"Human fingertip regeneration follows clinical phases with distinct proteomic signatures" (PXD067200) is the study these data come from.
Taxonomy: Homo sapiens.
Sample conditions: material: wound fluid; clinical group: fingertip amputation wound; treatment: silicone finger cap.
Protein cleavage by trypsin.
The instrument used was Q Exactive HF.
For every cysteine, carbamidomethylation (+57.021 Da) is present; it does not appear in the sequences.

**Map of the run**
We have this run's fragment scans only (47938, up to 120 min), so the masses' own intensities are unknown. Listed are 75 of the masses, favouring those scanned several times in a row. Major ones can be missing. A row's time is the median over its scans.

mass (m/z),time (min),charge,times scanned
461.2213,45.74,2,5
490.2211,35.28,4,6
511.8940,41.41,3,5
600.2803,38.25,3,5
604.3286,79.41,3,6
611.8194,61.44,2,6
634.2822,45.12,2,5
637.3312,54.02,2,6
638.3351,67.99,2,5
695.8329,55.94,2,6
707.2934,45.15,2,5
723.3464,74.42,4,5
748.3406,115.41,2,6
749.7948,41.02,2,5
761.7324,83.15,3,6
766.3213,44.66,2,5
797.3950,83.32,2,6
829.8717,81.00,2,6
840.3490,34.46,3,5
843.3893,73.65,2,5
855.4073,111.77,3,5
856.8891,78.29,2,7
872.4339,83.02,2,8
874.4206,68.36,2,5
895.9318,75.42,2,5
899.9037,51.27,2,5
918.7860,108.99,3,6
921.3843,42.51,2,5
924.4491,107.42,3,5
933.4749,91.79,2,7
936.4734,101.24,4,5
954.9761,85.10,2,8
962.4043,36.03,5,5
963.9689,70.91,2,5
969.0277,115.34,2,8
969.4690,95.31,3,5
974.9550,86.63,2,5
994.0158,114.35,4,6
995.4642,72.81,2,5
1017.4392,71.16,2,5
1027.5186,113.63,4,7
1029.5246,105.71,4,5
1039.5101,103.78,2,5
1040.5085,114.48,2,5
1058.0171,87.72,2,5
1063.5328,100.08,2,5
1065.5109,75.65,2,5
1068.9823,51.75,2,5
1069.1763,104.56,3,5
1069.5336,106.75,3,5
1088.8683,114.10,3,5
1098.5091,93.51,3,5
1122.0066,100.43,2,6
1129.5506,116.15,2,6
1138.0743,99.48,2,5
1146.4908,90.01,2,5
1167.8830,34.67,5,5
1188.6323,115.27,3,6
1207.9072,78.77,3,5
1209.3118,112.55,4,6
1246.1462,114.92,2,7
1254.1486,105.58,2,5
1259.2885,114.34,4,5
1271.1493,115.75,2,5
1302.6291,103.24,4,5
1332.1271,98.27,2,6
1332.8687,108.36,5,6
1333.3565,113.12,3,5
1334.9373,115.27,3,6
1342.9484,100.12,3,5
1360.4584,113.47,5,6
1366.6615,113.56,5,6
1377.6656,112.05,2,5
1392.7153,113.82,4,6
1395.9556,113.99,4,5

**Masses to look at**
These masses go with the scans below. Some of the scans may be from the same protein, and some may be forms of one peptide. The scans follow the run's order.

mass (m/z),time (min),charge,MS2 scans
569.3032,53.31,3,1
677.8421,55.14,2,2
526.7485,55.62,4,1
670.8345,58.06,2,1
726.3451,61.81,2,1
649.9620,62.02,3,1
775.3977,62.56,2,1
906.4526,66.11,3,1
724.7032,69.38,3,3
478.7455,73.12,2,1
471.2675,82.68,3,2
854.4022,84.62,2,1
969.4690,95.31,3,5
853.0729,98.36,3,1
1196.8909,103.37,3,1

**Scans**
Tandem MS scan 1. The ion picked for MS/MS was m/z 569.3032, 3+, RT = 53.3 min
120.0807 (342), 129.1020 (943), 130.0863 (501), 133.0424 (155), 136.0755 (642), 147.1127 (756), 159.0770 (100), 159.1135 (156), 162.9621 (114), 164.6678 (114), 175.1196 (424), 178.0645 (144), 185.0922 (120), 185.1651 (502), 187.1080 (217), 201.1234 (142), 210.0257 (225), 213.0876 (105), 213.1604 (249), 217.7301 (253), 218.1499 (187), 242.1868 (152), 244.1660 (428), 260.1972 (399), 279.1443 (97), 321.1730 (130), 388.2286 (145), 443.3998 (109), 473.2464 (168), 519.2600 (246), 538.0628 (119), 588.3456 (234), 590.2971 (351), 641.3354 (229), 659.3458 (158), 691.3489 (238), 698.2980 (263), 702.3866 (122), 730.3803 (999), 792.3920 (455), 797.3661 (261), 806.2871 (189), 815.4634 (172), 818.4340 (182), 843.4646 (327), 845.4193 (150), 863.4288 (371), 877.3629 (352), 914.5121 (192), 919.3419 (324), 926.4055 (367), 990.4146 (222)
Suggested sequence: RSQTVSAIATTAMGSPK, probability 99%
Peaks accounted for:
120.0807 342 ?
129.1020 943 y1-H2O+
130.0863 501 y1-NH3+
133.0424 155 ?
136.0755 642 ?
147.1127 756 y1+
159.0770 100 ?
159.1135 156 ?
162.9621 114 ?
164.6678 114 ?
175.1196 424 ?
178.0645 144 ?
185.0922 120 ?
185.1651 502 ?
187.1080 217 ?
201.1234 142 ?
210.0257 225 ?
213.0876 105 ?
213.1604 249 ?
217.7301 253 ?
218.1499 187 ?
242.1868 152 ?
244.1660 428 y2+
260.1972 399 ?
279.1443 97 ?
321.1730 130 b6-H2O++
388.2286 145 ?
443.3998 109 ?
473.2464 168 b4+
519.2600 246 y5+
538.0628 119 ?
588.3456 234 ?
590.2971 351 y6+
641.3354 229 b6-H2O+
659.3458 158 b6+
691.3489 238 y7+
698.2980 263 ?
702.3866 122 a7+
730.3803 999 b7+
792.3920 455 y8+
797.3661 261 ?
806.2871 189 ?
815.4634 172 ?
818.4340 182 ?
843.4646 327 b8+
845.4193 150 y9-H2O+
863.4288 371 y9+
877.3629 352 ?
914.5121 192 b9+
919.3419 324 ?
926.4055 367 ?
990.4146 222 ?

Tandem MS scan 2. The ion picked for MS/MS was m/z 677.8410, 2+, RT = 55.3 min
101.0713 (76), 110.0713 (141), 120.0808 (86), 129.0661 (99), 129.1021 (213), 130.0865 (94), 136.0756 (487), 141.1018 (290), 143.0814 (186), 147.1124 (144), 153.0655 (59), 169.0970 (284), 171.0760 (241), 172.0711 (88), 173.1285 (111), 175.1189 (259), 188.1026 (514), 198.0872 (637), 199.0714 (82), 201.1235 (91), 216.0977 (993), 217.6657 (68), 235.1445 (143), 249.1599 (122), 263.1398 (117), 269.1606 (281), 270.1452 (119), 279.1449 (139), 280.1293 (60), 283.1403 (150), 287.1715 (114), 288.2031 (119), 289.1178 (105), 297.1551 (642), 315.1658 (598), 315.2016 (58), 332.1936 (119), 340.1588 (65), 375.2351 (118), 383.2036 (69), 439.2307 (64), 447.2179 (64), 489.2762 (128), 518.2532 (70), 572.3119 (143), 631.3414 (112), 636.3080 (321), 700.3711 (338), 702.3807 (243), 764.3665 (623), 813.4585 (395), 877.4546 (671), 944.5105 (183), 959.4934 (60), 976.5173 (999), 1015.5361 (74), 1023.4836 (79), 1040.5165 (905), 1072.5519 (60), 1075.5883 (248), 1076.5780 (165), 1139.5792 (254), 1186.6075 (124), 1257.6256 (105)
Suggested sequence: NTVYLQM[Oxidation]NSLR, probability 90%
Peaks accounted for:
101.0713 76 Imm-Q
110.0713 141 ?
120.0808 86 ?
129.0661 99 ?
129.1021 213 ?
130.0865 94 ?
136.0756 487 Imm-Y
141.1018 290 ?
143.0814 186 ?
147.1124 144 ?
153.0655 59 ?
169.0970 284 ?
171.0760 241 ?
172.0711 88 ?
173.1285 111 internal TV-CO
175.1189 259 y1+
188.1026 514 a2+
198.0872 637 b2-H2O+
199.0714 82 b2-NH3+
201.1235 91 internal TV
216.0977 993 b2+
217.6657 68 ?
235.1445 143 internal VY-CO
249.1599 122 ?
263.1398 117 internal VY
269.1606 281 ?
270.1452 119 ?
279.1449 139 ?
280.1293 60 ?
283.1403 150 ?
287.1715 114 a3+
288.2031 119 y2+
289.1178 105 ?
297.1551 642 b3-H2O+
315.1658 598 b3+
315.2016 58 ?
332.1936 119 ?
340.1588 65 ?
375.2351 118 y3+
383.2036 69 ?
439.2307 64 y7++
447.2179 64 ?
489.2762 128 y4+
518.2532 70 ?
572.3119 143 y5-CH4SO+
631.3414 112 ?
636.3080 321 y5+
700.3711 338 y6-CH4SO+
702.3807 243 ?
764.3665 623 y6+
813.4585 395 y7-CH4SO+
877.4546 671 y7+
944.5105 183 ?
959.4934 60 ?
976.5173 999 y8-CH4SO+
1015.5361 74 ?
1023.4836 79 y8-NH3+
1040.5165 905 y8+
1072.5519 60 ?
1075.5883 248 y9-CH4SO+
1076.5780 165 ?
1139.5792 254 y9+
1186.6075 124 ?
1257.6256 105 ?

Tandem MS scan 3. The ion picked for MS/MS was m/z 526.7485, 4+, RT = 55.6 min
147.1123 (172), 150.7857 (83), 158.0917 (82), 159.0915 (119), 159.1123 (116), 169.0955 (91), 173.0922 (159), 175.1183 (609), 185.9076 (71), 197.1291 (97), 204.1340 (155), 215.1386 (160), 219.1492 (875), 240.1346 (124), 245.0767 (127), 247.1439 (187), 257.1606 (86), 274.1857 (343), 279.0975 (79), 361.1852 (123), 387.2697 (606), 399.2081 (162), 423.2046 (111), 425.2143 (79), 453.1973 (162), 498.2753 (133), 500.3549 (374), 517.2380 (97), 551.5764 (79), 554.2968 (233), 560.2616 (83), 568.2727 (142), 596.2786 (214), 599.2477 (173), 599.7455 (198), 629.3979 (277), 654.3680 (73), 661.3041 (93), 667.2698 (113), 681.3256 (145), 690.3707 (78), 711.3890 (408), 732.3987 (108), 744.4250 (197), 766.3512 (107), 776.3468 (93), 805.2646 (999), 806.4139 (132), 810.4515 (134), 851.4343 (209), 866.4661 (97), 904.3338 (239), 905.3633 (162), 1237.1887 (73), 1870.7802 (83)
Suggested sequence: REHHTDEYEYDELIVR, probability 99%
Peaks accounted for:
147.1123 172 ?
150.7857 83 ?
158.0917 82 y1-NH3+
159.0915 119 ?
159.1123 116 ?
169.0955 91 ?
173.0922 159 ?
175.1183 609 y1+
185.9076 71 ?
197.1291 97 ?
204.1340 155 ?
215.1386 160 ?
219.1492 875 ?
240.1346 124 ?
245.0767 127 ?
247.1439 187 ?
257.1606 86 y2-NH3+
274.1857 343 y2+
279.0975 79 ?
361.1852 123 ?
387.2697 606 y3+
399.2081 162 ?
423.2046 111 b3+
425.2143 79 ?
453.1973 162 b7++
498.2753 133 ?
500.3549 374 y4+
517.2380 97 ?
551.5764 79 ?
554.2968 233 ?
560.2616 83 b4+
568.2727 142 ?
596.2786 214 ?
599.2477 173 b9++
599.7455 198 b9++ M+1
629.3979 277 y5+
654.3680 73 ?
661.3041 93 b5+
667.2698 113 ?
681.3256 145 ?
690.3707 78 ?
711.3890 408 ?
732.3987 108 ?
744.4250 197 y6+
766.3512 107 ?
776.3468 93 b6+
805.2646 999 ?
806.4139 132 ?
810.4515 134 ?
851.4343 209 ?
866.4661 97 ?
904.3338 239 ?
905.3633 162 ?
1237.1887 73 ?
1870.7802 83 ?

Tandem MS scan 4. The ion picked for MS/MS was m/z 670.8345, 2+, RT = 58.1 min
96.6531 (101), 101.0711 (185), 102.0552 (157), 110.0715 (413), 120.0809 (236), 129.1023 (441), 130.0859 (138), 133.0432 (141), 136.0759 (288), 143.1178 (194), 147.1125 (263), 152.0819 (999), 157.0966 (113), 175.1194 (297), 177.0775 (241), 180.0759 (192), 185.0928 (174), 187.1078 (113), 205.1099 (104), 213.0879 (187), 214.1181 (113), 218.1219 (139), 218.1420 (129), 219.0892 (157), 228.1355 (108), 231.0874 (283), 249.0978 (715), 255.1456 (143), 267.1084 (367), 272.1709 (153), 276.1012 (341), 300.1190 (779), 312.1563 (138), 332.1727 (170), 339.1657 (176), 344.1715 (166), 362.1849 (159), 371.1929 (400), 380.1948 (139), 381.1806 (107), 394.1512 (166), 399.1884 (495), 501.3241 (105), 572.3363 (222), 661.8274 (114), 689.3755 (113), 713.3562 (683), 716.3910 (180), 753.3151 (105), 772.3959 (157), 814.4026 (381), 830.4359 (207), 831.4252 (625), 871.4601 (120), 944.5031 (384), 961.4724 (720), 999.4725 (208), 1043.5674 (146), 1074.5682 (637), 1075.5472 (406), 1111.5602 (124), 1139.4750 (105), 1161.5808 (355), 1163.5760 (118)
Suggested sequence: [Acetyl]-HSIFTPETNPR, probability 85%
Peaks accounted for:
96.6531 101 ?
101.0711 185 ?
102.0552 157 Imm-E
110.0715 413 Imm-H
120.0809 236 Imm-F
129.1023 441 ?
130.0859 138 ?
133.0432 141 ?
136.0759 288 ?
143.1178 194 ?
147.1125 263 ?
152.0819 999 a1+
157.0966 113 ?
175.1194 297 y1+
177.0775 241 ?
180.0759 192 b1+
185.0928 174 ?
187.1078 113 ?
205.1099 104 ?
213.0879 187 ?
214.1181 113 ?
218.1219 139 ?
218.1420 129 ?
219.0892 157 ?
228.1355 108 ?
231.0874 283 ?
249.0978 715 b2-H2O+
255.1456 143 y2-NH3+
267.1084 367 b2+
272.1709 153 y2+
276.1012 341 ?
300.1190 779 ?
312.1563 138 ?
332.1727 170 ?
339.1657 176 ?
344.1715 166 ?
362.1849 159 b3-H2O+
371.1929 400 ?
380.1948 139 b3+
381.1806 107 ?
394.1512 166 ?
399.1884 495 y7-NH3++
501.3241 105 ?
572.3363 222 ?
661.8274 114 precursor-H2O++
689.3755 113 ?
713.3562 683 y6+
716.3910 180 ?
753.3151 105 ?
772.3959 157 ?
814.4026 381 y7+
830.4359 207 ?
831.4252 625 ?
871.4601 120 ?
944.5031 384 ?
961.4724 720 y8+
999.4725 208 ?
1043.5674 146 ?
1074.5682 637 y9+
1075.5472 406 ?
1111.5602 124 ?
1139.4750 105 ?
1161.5808 355 y10+
1163.5760 118 ?

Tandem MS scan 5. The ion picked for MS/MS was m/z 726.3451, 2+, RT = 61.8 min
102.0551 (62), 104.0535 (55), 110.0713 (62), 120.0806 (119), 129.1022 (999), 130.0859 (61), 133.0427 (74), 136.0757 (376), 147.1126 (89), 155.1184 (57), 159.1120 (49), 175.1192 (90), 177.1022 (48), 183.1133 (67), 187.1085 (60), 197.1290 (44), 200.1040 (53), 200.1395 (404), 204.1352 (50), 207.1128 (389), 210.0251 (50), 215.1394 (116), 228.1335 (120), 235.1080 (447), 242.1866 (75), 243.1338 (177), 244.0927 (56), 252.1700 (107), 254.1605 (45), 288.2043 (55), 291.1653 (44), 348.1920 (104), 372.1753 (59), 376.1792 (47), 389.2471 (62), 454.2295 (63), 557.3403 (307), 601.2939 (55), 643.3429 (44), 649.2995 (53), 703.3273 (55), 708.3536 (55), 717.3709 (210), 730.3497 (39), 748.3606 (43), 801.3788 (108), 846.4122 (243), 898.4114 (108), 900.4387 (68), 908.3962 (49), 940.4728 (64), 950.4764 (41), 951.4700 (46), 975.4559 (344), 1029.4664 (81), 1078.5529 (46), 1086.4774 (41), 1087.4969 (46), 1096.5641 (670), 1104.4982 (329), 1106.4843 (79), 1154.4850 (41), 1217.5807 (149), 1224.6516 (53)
Suggested sequence: AYLEEECPATLR, probability 99%
Peaks accounted for:
102.0551 62 Imm-E
104.0535 55 ?
110.0713 62 ?
120.0806 119 ?
129.1022 999 ?
130.0859 61 ?
133.0427 74 Imm-C(cam)
136.0757 376 Imm-Y
147.1126 89 ?
155.1184 57 ?
159.1120 49 ?
175.1192 90 y1+
177.1022 48 ?
183.1133 67 ?
187.1085 60 ?
197.1290 44 ?
200.1040 53 ?
200.1395 404 ?
204.1352 50 ?
207.1128 389 a2+
210.0251 50 ?
215.1394 116 ?
228.1335 120 ?
235.1080 447 b2+
242.1866 75 ?
243.1338 177 ?
244.0927 56 ?
252.1700 107 ?
254.1605 45 ?
288.2043 55 y2+
291.1653 44 ?
348.1920 104 b3+
372.1753 59 internal LEE
376.1792 47 ?
389.2471 62 y3+
454.2295 63 ?
557.3403 307 y5+
601.2939 55 ?
643.3429 44 ?
649.2995 53 ?
703.3273 55 ?
708.3536 55 ?
717.3709 210 y6+
730.3497 39 ?
748.3606 43 ?
801.3788 108 ?
846.4122 243 y7+
898.4114 108 ?
900.4387 68 ?
908.3962 49 ?
940.4728 64 ?
950.4764 41 ?
951.4700 46 ?
975.4559 344 y8+
1029.4664 81 ?
1078.5529 46 ?
1086.4774 41 y9-H2O+
1087.4969 46 ?
1096.5641 670 ?
1104.4982 329 y9+
1106.4843 79 ?
1154.4850 41 ?
1217.5807 149 y10+
1224.6516 53 ?

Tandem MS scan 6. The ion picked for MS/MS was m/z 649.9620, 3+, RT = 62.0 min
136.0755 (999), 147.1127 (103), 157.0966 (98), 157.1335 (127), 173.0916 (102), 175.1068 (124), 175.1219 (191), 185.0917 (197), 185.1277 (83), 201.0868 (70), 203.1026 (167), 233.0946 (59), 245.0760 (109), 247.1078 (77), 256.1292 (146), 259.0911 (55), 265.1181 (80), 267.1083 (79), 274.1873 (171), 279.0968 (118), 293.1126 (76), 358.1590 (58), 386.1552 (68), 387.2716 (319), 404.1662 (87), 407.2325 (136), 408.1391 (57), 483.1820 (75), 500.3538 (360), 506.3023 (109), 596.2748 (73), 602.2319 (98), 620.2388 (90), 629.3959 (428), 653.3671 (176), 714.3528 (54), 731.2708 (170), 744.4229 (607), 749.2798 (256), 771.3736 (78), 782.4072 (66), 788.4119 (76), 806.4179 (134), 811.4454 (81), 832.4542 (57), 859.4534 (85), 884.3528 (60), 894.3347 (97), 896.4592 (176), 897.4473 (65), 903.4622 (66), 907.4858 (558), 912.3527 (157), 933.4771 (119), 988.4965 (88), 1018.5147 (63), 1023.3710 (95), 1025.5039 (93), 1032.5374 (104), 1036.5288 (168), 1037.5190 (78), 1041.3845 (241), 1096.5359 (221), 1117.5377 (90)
Against scan 3, this peptide measures about 156.10 Da lighter. The peaks in common include that scan's y2+, y3+, y4+, y5+ and y6+. Shifted by that mass: that scan's b3+ to 267.11 (b2+ here), b4+ to 404.17 (b3+ here), b6+ to 620.24 (b5+ here).
Suggested sequence: EHHTDEYEYDELIVR, probability 99%
Peaks accounted for:
136.0755 999 Imm-Y
147.1127 103 ?
157.0966 98 ?
157.1335 127 ?
173.0916 102 ?
175.1068 124 ?
175.1219 191 ?
185.0917 197 ?
185.1277 83 ?
201.0868 70 ?
203.1026 167 ?
233.0946 59 ?
245.0760 109 internal DE
247.1078 77 ?
256.1292 146 ?
259.0911 55 ?
265.1181 80 internal EY-CO
267.1083 79 b2+
274.1873 171 y2+
279.0968 118 internal YD
293.1126 76 internal EY
358.1590 58 internal DEL
386.1552 68 b3-H2O+
387.2716 319 y3+
404.1662 87 b3+
407.2325 136 ?
408.1391 57 internal DEY
483.1820 75 internal HTDE
500.3538 360 y4+
506.3023 109 ?
596.2748 73 ?
602.2319 98 b5-H2O+
620.2388 90 b5+
629.3959 428 y5+
653.3671 176 ?
714.3528 54 ?
731.2708 170 b6-H2O+
744.4229 607 y6+
749.2798 256 b6+
771.3736 78 ?
782.4072 66 ?
788.4119 76 ?
806.4179 134 ?
811.4454 81 ?
832.4542 57 ?
859.4534 85 ?
884.3528 60 a7+
894.3347 97 b7-H2O+
896.4592 176 ?
897.4473 65 ?
903.4622 66 ?
907.4858 558 y7+
912.3527 157 b7+
933.4771 119 ?
988.4965 88 ?
1018.5147 63 y8-H2O+
1023.3710 95 b8-H2O+
1025.5039 93 ?
1032.5374 104 ?
1036.5288 168 y8+
1037.5190 78 ?
1041.3845 241 b8+
1096.5359 221 ?
1117.5377 90 ?
Likely interfering peptide: TTAENEFVM[Oxidation]LK (2+), giving y1+ 147.11, b2+ 203.10, y3+ 407.23, y4+ 506.30, y5+ 653.37, y6+ 782.41, y9+ 1096.54

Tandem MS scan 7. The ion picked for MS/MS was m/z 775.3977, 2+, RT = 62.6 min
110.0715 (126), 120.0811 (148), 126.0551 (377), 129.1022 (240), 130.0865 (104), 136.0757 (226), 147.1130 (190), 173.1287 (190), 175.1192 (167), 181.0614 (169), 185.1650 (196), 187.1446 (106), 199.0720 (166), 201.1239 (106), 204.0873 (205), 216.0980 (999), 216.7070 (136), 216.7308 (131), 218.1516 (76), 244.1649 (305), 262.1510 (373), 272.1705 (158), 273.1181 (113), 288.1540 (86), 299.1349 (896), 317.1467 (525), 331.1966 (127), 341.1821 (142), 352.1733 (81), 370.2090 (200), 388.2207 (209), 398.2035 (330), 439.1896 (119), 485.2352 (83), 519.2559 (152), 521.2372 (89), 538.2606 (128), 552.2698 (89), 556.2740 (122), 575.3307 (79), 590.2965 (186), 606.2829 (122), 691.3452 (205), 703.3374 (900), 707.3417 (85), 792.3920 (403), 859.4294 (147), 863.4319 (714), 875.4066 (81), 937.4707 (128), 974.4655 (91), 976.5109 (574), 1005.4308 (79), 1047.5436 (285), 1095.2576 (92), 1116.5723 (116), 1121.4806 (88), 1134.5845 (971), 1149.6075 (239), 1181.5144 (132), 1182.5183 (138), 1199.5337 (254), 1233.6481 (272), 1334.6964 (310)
Compared with scan 1, the neutral mass is about 156.11 Da lighter. Recurring here: scan 1's y1+, y2+, y5+, y6+, y7+, y8+ and y9+. Shifted by that mass: scan 1's b4+ to 317.15 (b3+ here).
Suggested sequence: SQTVSAIATTAMGSPK, probability 99%
Peaks accounted for:
110.0715 126 ?
120.0811 148 ?
126.0551 377 ?
129.1022 240 y1-H2O+
130.0865 104 y1-NH3+
136.0757 226 ?
147.1130 190 y1+
173.1287 190 internal TV-CO
175.1192 167 ?
181.0614 169 ?
185.1650 196 ?
187.1446 106 ?
199.0720 166 b2-NH3+
201.1239 106 internal TV
204.0873 205 ?
216.0980 999 b2+
216.7070 136 ?
216.7308 131 ?
218.1516 76 ?
244.1649 305 y2+
262.1510 373 ?
272.1705 158 ?
273.1181 113 ?
288.1540 86 internal TVS
299.1349 896 b3-H2O+
317.1467 525 b3+
331.1966 127 y3+
341.1821 142 ?
352.1733 81 ?
370.2090 200 y4-H2O+
388.2207 209 y4+
398.2035 330 b4-H2O+
439.1896 119 ?
485.2352 83 b5-H2O+
519.2559 152 y5+
521.2372 89 ?
538.2606 128 ?
552.2698 89 ?
556.2740 122 b6-H2O+
575.3307 79 ?
590.2965 186 y6+
606.2829 122 ?
691.3452 205 y7+
703.3374 900 ?
707.3417 85 ?
792.3920 403 y8+
859.4294 147 ?
863.4319 714 y9+
875.4066 81 ?
937.4707 128 ?
974.4655 91 ?
976.5109 574 y10+
1005.4308 79 ?
1047.5436 285 y11+
1095.2576 92 ?
1116.5723 116 y12-H2O+
1121.4806 88 ?
1134.5845 971 y12+
1149.6075 239 ?
1181.5144 132 ?
1182.5183 138 ?
1199.5337 254 ?
1233.6481 272 y13+
1334.6964 310 y14+

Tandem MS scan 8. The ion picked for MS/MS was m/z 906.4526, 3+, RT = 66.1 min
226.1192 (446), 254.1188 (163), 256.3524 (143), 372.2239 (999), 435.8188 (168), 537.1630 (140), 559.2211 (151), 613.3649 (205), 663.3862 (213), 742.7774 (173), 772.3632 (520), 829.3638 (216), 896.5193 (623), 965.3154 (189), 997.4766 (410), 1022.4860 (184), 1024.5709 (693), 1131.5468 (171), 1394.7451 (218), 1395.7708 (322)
Suggested sequence: no reliable match

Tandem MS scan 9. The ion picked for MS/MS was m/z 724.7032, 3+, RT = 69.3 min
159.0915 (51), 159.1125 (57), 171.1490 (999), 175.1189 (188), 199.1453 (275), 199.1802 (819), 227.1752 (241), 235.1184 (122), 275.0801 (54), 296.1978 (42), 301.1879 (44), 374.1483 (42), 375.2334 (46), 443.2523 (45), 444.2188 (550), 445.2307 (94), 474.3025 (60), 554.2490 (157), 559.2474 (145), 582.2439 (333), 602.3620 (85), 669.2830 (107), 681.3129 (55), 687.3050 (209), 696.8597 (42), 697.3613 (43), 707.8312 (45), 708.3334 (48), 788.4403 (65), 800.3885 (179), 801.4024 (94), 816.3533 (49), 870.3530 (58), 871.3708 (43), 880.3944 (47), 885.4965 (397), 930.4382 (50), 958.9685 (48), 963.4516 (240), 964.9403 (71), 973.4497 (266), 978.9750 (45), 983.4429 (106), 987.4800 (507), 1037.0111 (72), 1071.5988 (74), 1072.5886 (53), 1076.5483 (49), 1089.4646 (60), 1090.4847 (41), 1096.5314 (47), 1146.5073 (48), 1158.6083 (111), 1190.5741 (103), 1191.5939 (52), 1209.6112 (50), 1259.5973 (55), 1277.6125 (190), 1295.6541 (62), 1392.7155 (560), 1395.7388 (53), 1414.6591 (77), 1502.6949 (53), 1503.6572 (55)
Suggested sequence: VVGGCVAHPHSWPWQVSLR, probability 99%
Peaks accounted for:
159.0915 51 Imm-W
159.1125 57 ?
171.1490 999 a2+
175.1189 188 y1+
199.1453 275 b2+
199.1802 819 ?
227.1752 241 ?
235.1184 122 internal HP
275.0801 54 internal GGC
296.1978 42 ?
301.1879 44 ?
374.1483 42 internal VGGC
375.2334 46 y3+
443.2523 45 y7++
444.2188 550 ?
445.2307 94 ?
474.3025 60 y4+
554.2490 157 ?
559.2474 145 ?
582.2439 333 ?
602.3620 85 y5+
669.2830 107 ?
681.3129 55 ?
687.3050 209 ?
696.8597 42 y11++
697.3613 43 y11++ M+1
707.8312 45 ?
708.3334 48 ?
788.4403 65 y6+
800.3885 179 ?
801.4024 94 ?
816.3533 49 ?
870.3530 58 ?
871.3708 43 ?
880.3944 47 ?
885.4965 397 y7+
930.4382 50 ?
958.9685 48 y16++
963.4516 240 ?
964.9403 71 ?
973.4497 266 ?
978.9750 45 y17-NH3++
983.4429 106 ?
987.4800 507 y17++
1037.0111 72 y18++
1071.5988 74 ?
1072.5886 53 ?
1076.5483 49 ?
1089.4646 60 ?
1090.4847 41 ?
1096.5314 47 ?
1146.5073 48 ?
1158.6083 111 y9+
1190.5741 103 ?
1191.5939 52 ?
1209.6112 50 ?
1259.5973 55 ?
1277.6125 190 ?
1295.6541 62 y10+
1392.7155 560 y11+
1395.7388 53 ?
1414.6591 77 ?
1502.6949 53 ?
1503.6572 55 ?

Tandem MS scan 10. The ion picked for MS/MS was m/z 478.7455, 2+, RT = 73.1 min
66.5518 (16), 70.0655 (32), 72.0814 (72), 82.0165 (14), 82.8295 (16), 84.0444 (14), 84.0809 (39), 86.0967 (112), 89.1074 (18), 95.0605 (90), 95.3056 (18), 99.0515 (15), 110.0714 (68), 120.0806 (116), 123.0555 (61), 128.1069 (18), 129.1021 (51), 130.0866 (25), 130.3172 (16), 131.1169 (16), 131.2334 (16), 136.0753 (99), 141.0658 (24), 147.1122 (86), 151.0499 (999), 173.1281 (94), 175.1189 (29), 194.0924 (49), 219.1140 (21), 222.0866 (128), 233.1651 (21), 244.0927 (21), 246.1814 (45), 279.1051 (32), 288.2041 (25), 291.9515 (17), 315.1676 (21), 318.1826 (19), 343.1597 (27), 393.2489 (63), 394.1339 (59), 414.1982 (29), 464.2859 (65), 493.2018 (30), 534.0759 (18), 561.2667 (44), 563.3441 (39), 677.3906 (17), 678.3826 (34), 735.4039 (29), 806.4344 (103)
Suggested sequence: none found

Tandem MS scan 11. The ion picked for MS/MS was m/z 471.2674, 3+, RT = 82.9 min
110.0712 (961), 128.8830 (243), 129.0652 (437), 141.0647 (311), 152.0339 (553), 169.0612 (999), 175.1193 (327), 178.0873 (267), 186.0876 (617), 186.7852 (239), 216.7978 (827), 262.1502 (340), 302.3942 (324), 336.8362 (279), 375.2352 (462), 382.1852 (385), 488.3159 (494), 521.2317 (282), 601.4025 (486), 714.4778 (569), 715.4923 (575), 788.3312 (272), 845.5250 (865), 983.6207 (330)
Suggested sequence: GQPFHMLLLLSR, probability 99%
Peaks accounted for:
110.0712 961 Imm-H
128.8830 243 ?
129.0652 437 ?
141.0647 311 ?
152.0339 553 ?
169.0612 999 b2-NH3+
175.1193 327 y1+
178.0873 267 ?
186.0876 617 b2+
186.7852 239 ?
216.7978 827 ?
262.1502 340 y2+
302.3942 324 ?
336.8362 279 ?
375.2352 462 y3+
382.1852 385 internal PFH
488.3159 494 y4+
521.2317 282 ?
601.4025 486 y5+
714.4778 569 y6+
715.4923 575 ?
788.3312 272 ?
845.5250 865 y7+
983.6207 330 ?

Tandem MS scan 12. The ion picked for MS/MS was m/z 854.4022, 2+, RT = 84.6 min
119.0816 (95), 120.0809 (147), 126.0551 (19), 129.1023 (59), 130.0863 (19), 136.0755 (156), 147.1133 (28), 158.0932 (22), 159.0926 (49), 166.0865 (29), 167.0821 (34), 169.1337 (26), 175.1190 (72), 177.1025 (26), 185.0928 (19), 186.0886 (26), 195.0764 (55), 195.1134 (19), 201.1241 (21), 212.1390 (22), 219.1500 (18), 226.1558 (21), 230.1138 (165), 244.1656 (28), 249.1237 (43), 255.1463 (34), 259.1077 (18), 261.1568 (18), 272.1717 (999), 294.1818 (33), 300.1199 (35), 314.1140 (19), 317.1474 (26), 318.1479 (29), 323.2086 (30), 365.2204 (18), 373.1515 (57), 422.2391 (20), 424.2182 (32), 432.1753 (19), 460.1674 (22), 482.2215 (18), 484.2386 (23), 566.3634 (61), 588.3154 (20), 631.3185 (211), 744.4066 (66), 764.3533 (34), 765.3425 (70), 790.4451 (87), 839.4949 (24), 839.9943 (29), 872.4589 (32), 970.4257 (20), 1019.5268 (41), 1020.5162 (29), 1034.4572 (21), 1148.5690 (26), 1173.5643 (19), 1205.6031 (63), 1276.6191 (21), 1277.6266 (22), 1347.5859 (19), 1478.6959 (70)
Suggested sequence: TQSDAGEFQLPFDPR, probability 99%
Peaks accounted for:
119.0816 95 ?
120.0809 147 Imm-F
126.0551 19 ?
129.1023 59 ?
130.0863 19 ?
136.0755 156 ?
147.1133 28 ?
158.0932 22 y1-NH3+
159.0926 49 ?
166.0865 29 ?
167.0821 34 ?
169.1337 26 ?
175.1190 72 y1+
177.1025 26 ?
185.0928 19 ?
186.0886 26 ?
195.0764 55 ?
195.1134 19 ?
201.1241 21 ?
212.1390 22 ?
219.1500 18 ?
226.1558 21 ?
230.1138 165 b2+
244.1656 28 ?
249.1237 43 ?
255.1463 34 y2-NH3+
259.1077 18 ?
261.1568 18 ?
272.1717 999 y2+
294.1818 33 ?
300.1199 35 b3-NH3+
314.1140 19 ?
317.1474 26 b3+
318.1479 29 ?
323.2086 30 ?
365.2204 18 ?
373.1515 57 ?
422.2391 20 ?
424.2182 32 ?
432.1753 19 b4+
460.1674 22 ?
482.2215 18 ?
484.2386 23 ?
566.3634 61 ?
588.3154 20 ?
631.3185 211 y5+
744.4066 66 y6+
764.3533 34 ?
765.3425 70 ?
790.4451 87 ?
839.4949 24 ?
839.9943 29 ?
872.4589 32 y7+
970.4257 20 ?
1019.5268 41 y8+
1020.5162 29 ?
1034.4572 21 ?
1148.5690 26 y9+
1173.5643 19 ?
1205.6031 63 y10+
1276.6191 21 y11+
1277.6266 22 y11+ M+1
1347.5859 19 ?
1478.6959 70 y13+

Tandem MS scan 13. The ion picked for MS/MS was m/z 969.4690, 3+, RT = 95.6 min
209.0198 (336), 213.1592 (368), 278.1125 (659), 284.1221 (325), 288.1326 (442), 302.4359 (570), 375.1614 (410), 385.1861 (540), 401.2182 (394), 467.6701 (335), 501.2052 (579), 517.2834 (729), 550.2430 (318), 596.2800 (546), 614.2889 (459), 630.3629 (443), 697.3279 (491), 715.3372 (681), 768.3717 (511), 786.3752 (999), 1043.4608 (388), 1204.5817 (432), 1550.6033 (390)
Suggested sequence: no peptide assigned

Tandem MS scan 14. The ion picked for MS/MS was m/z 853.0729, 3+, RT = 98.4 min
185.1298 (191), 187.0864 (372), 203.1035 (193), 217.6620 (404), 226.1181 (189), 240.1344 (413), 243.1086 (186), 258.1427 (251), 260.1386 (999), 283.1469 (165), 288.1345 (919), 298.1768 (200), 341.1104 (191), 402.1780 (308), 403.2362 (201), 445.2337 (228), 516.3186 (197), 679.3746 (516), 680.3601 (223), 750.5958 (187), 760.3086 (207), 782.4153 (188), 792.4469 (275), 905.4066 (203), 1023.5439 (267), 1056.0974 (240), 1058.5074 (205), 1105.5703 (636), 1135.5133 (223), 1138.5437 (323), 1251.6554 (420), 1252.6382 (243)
Suggested sequence: TWNYGQFDHGVLDACLYILDR picked at isotope +1, probability 90%
Peaks accounted for:
185.1298 191 ?
187.0864 372 ?
203.1035 193 ?
217.6620 404 ?
226.1181 189 ?
240.1344 413 ?
243.1086 186 ?
258.1427 251 ?
260.1386 999 a2+
283.1469 165 ?
288.1345 919 b2+
298.1768 200 ?
341.1104 191 ?
402.1780 308 b3+
403.2362 201 y3+
445.2337 228 ?
516.3186 197 y4+
679.3746 516 y5+
680.3601 223 ?
750.5958 187 ?
760.3086 207 ?
782.4153 188 ?
792.4469 275 y6+
905.4066 203 ?
1023.5439 267 y8+
1056.0974 240 ?
1058.5074 205 ?
1105.5703 636 ?
1135.5133 223 ?
1138.5437 323 y9+
1251.6554 420 y10+
1252.6382 243 ?

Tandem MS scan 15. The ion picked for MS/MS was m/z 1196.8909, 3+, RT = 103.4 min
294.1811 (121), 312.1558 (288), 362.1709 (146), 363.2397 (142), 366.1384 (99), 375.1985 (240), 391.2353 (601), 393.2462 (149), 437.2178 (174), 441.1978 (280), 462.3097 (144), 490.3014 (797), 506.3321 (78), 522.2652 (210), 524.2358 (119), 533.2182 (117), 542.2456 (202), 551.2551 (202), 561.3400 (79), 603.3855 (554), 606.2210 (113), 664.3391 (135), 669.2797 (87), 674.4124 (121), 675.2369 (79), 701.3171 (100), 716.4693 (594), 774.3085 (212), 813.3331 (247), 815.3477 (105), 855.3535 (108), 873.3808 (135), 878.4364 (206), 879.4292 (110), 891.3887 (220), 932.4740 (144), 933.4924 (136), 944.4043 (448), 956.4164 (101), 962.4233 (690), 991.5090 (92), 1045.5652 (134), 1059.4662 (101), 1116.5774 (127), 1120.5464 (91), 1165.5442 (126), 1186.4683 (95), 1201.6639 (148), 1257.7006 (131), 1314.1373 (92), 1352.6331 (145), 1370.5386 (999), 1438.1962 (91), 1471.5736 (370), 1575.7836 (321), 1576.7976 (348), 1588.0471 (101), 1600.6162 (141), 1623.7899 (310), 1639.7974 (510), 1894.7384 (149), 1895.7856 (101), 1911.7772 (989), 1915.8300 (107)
Suggested sequence: CSGTEASVVAPPPVVLLPDVETPSEEDCMFGNGK, probability 90%
Peaks accounted for:
294.1811 121 internal PPV
312.1558 288 internal PDV
362.1709 146 ?
363.2397 142 ?
366.1384 99 ?
375.1985 240 y4+
391.2353 601 internal PPPV
393.2462 149 internal PPVV
437.2178 174 ?
441.1978 280 internal PDVE
462.3097 144 ?
490.3014 797 internal PPPVV
506.3321 78 internal PPVVL
522.2652 210 y5+
524.2358 119 ?
533.2182 117 ?
542.2456 202 internal PDVET
551.2551 202 ?
561.3400 79 ?
603.3855 554 internal PPPVVL
606.2210 113 b6+
664.3391 135 ?
669.2797 87 ?
674.4124 121 ?
675.2369 79 b7-H2O+
701.3171 100 ?
716.4693 594 ?
774.3085 212 b8-H2O+
813.3331 247 y7+
815.3477 105 ?
855.3535 108 ?
873.3808 135 b9-H2O+
878.4364 206 ?
879.4292 110 ?
891.3887 220 b9+
932.4740 144 ?
933.4924 136 ?
944.4043 448 b10-H2O+
956.4164 101 ?
962.4233 690 b10+
991.5090 92 ?
1045.5652 134 ?
1059.4662 101 b11+
1116.5774 127 ?
1120.5464 91 ?
1165.5442 126 ?
1186.4683 95 y10+
1201.6639 148 ?
1257.7006 131 ?
1314.1373 92 y24++
1352.6331 145 b14+
1370.5386 999 y12+
1438.1962 91 ?
1471.5736 370 y13+
1575.7836 321 ?
1576.7976 348 ?
1588.0471 101 ?
1600.6162 141 y14+
1623.7899 310 ?
1639.7974 510 ?
1894.7384 149 y17-NH3+
1895.7856 101 ?
1911.7772 989 y17+
1915.8300 107 ?

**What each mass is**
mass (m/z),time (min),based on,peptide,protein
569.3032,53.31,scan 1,RSQTVSAIATTAMGSPK,TNC
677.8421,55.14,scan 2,NTVYLQM[Oxidation]NSLR,Immunoglobulin alpha-2 heavy chain (P0DOX2)
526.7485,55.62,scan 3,REHHTDEYEYDELIVR,TGM1
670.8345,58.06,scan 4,[Acetyl]-HSIFTPETNPR,PLG
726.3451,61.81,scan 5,AYLEEECPATLR,AZGP1
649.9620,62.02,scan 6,EHHTDEYEYDELIVR,TGM1
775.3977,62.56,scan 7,SQTVSAIATTAMGSPK,TNC
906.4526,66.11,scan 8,unknown,-
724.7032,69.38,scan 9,VVGGCVAHPHSWPWQVSLR,PLG
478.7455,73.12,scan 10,unknown,-
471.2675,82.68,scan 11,GQPFHMLLLLSR,TGM1
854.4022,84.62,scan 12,TQSDAGEFQLPFDPR,TGM1
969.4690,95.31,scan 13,unknown,-
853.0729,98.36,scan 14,TWNYGQFDHGVLDACLYILDR picked at isotope +1,TGM1
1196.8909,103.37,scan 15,CSGTEASVVAPPPVVLLPDVETPSEEDCMFGNGK,PLG

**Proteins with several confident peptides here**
- Scans 1 and 7: 2 peptides of Tenascin (TNC, P24821). These scans cover residues 1698-1714 of its 2201 residues.
- Scans 3, 6, 11, 12 and 14: 5 peptides of Protein-glutamine gamma-glutamyltransferase K (TGM1, P22735). These scans cover residues 127-142, 144-155, 226-240 and 287-307 of its 817 residues.
- Scans 4, 9 and 15: 3 peptides of Plasminogen (PLG, P00747). These scans cover residues 454-487, 513-523 and 581-599 of its 810 residues.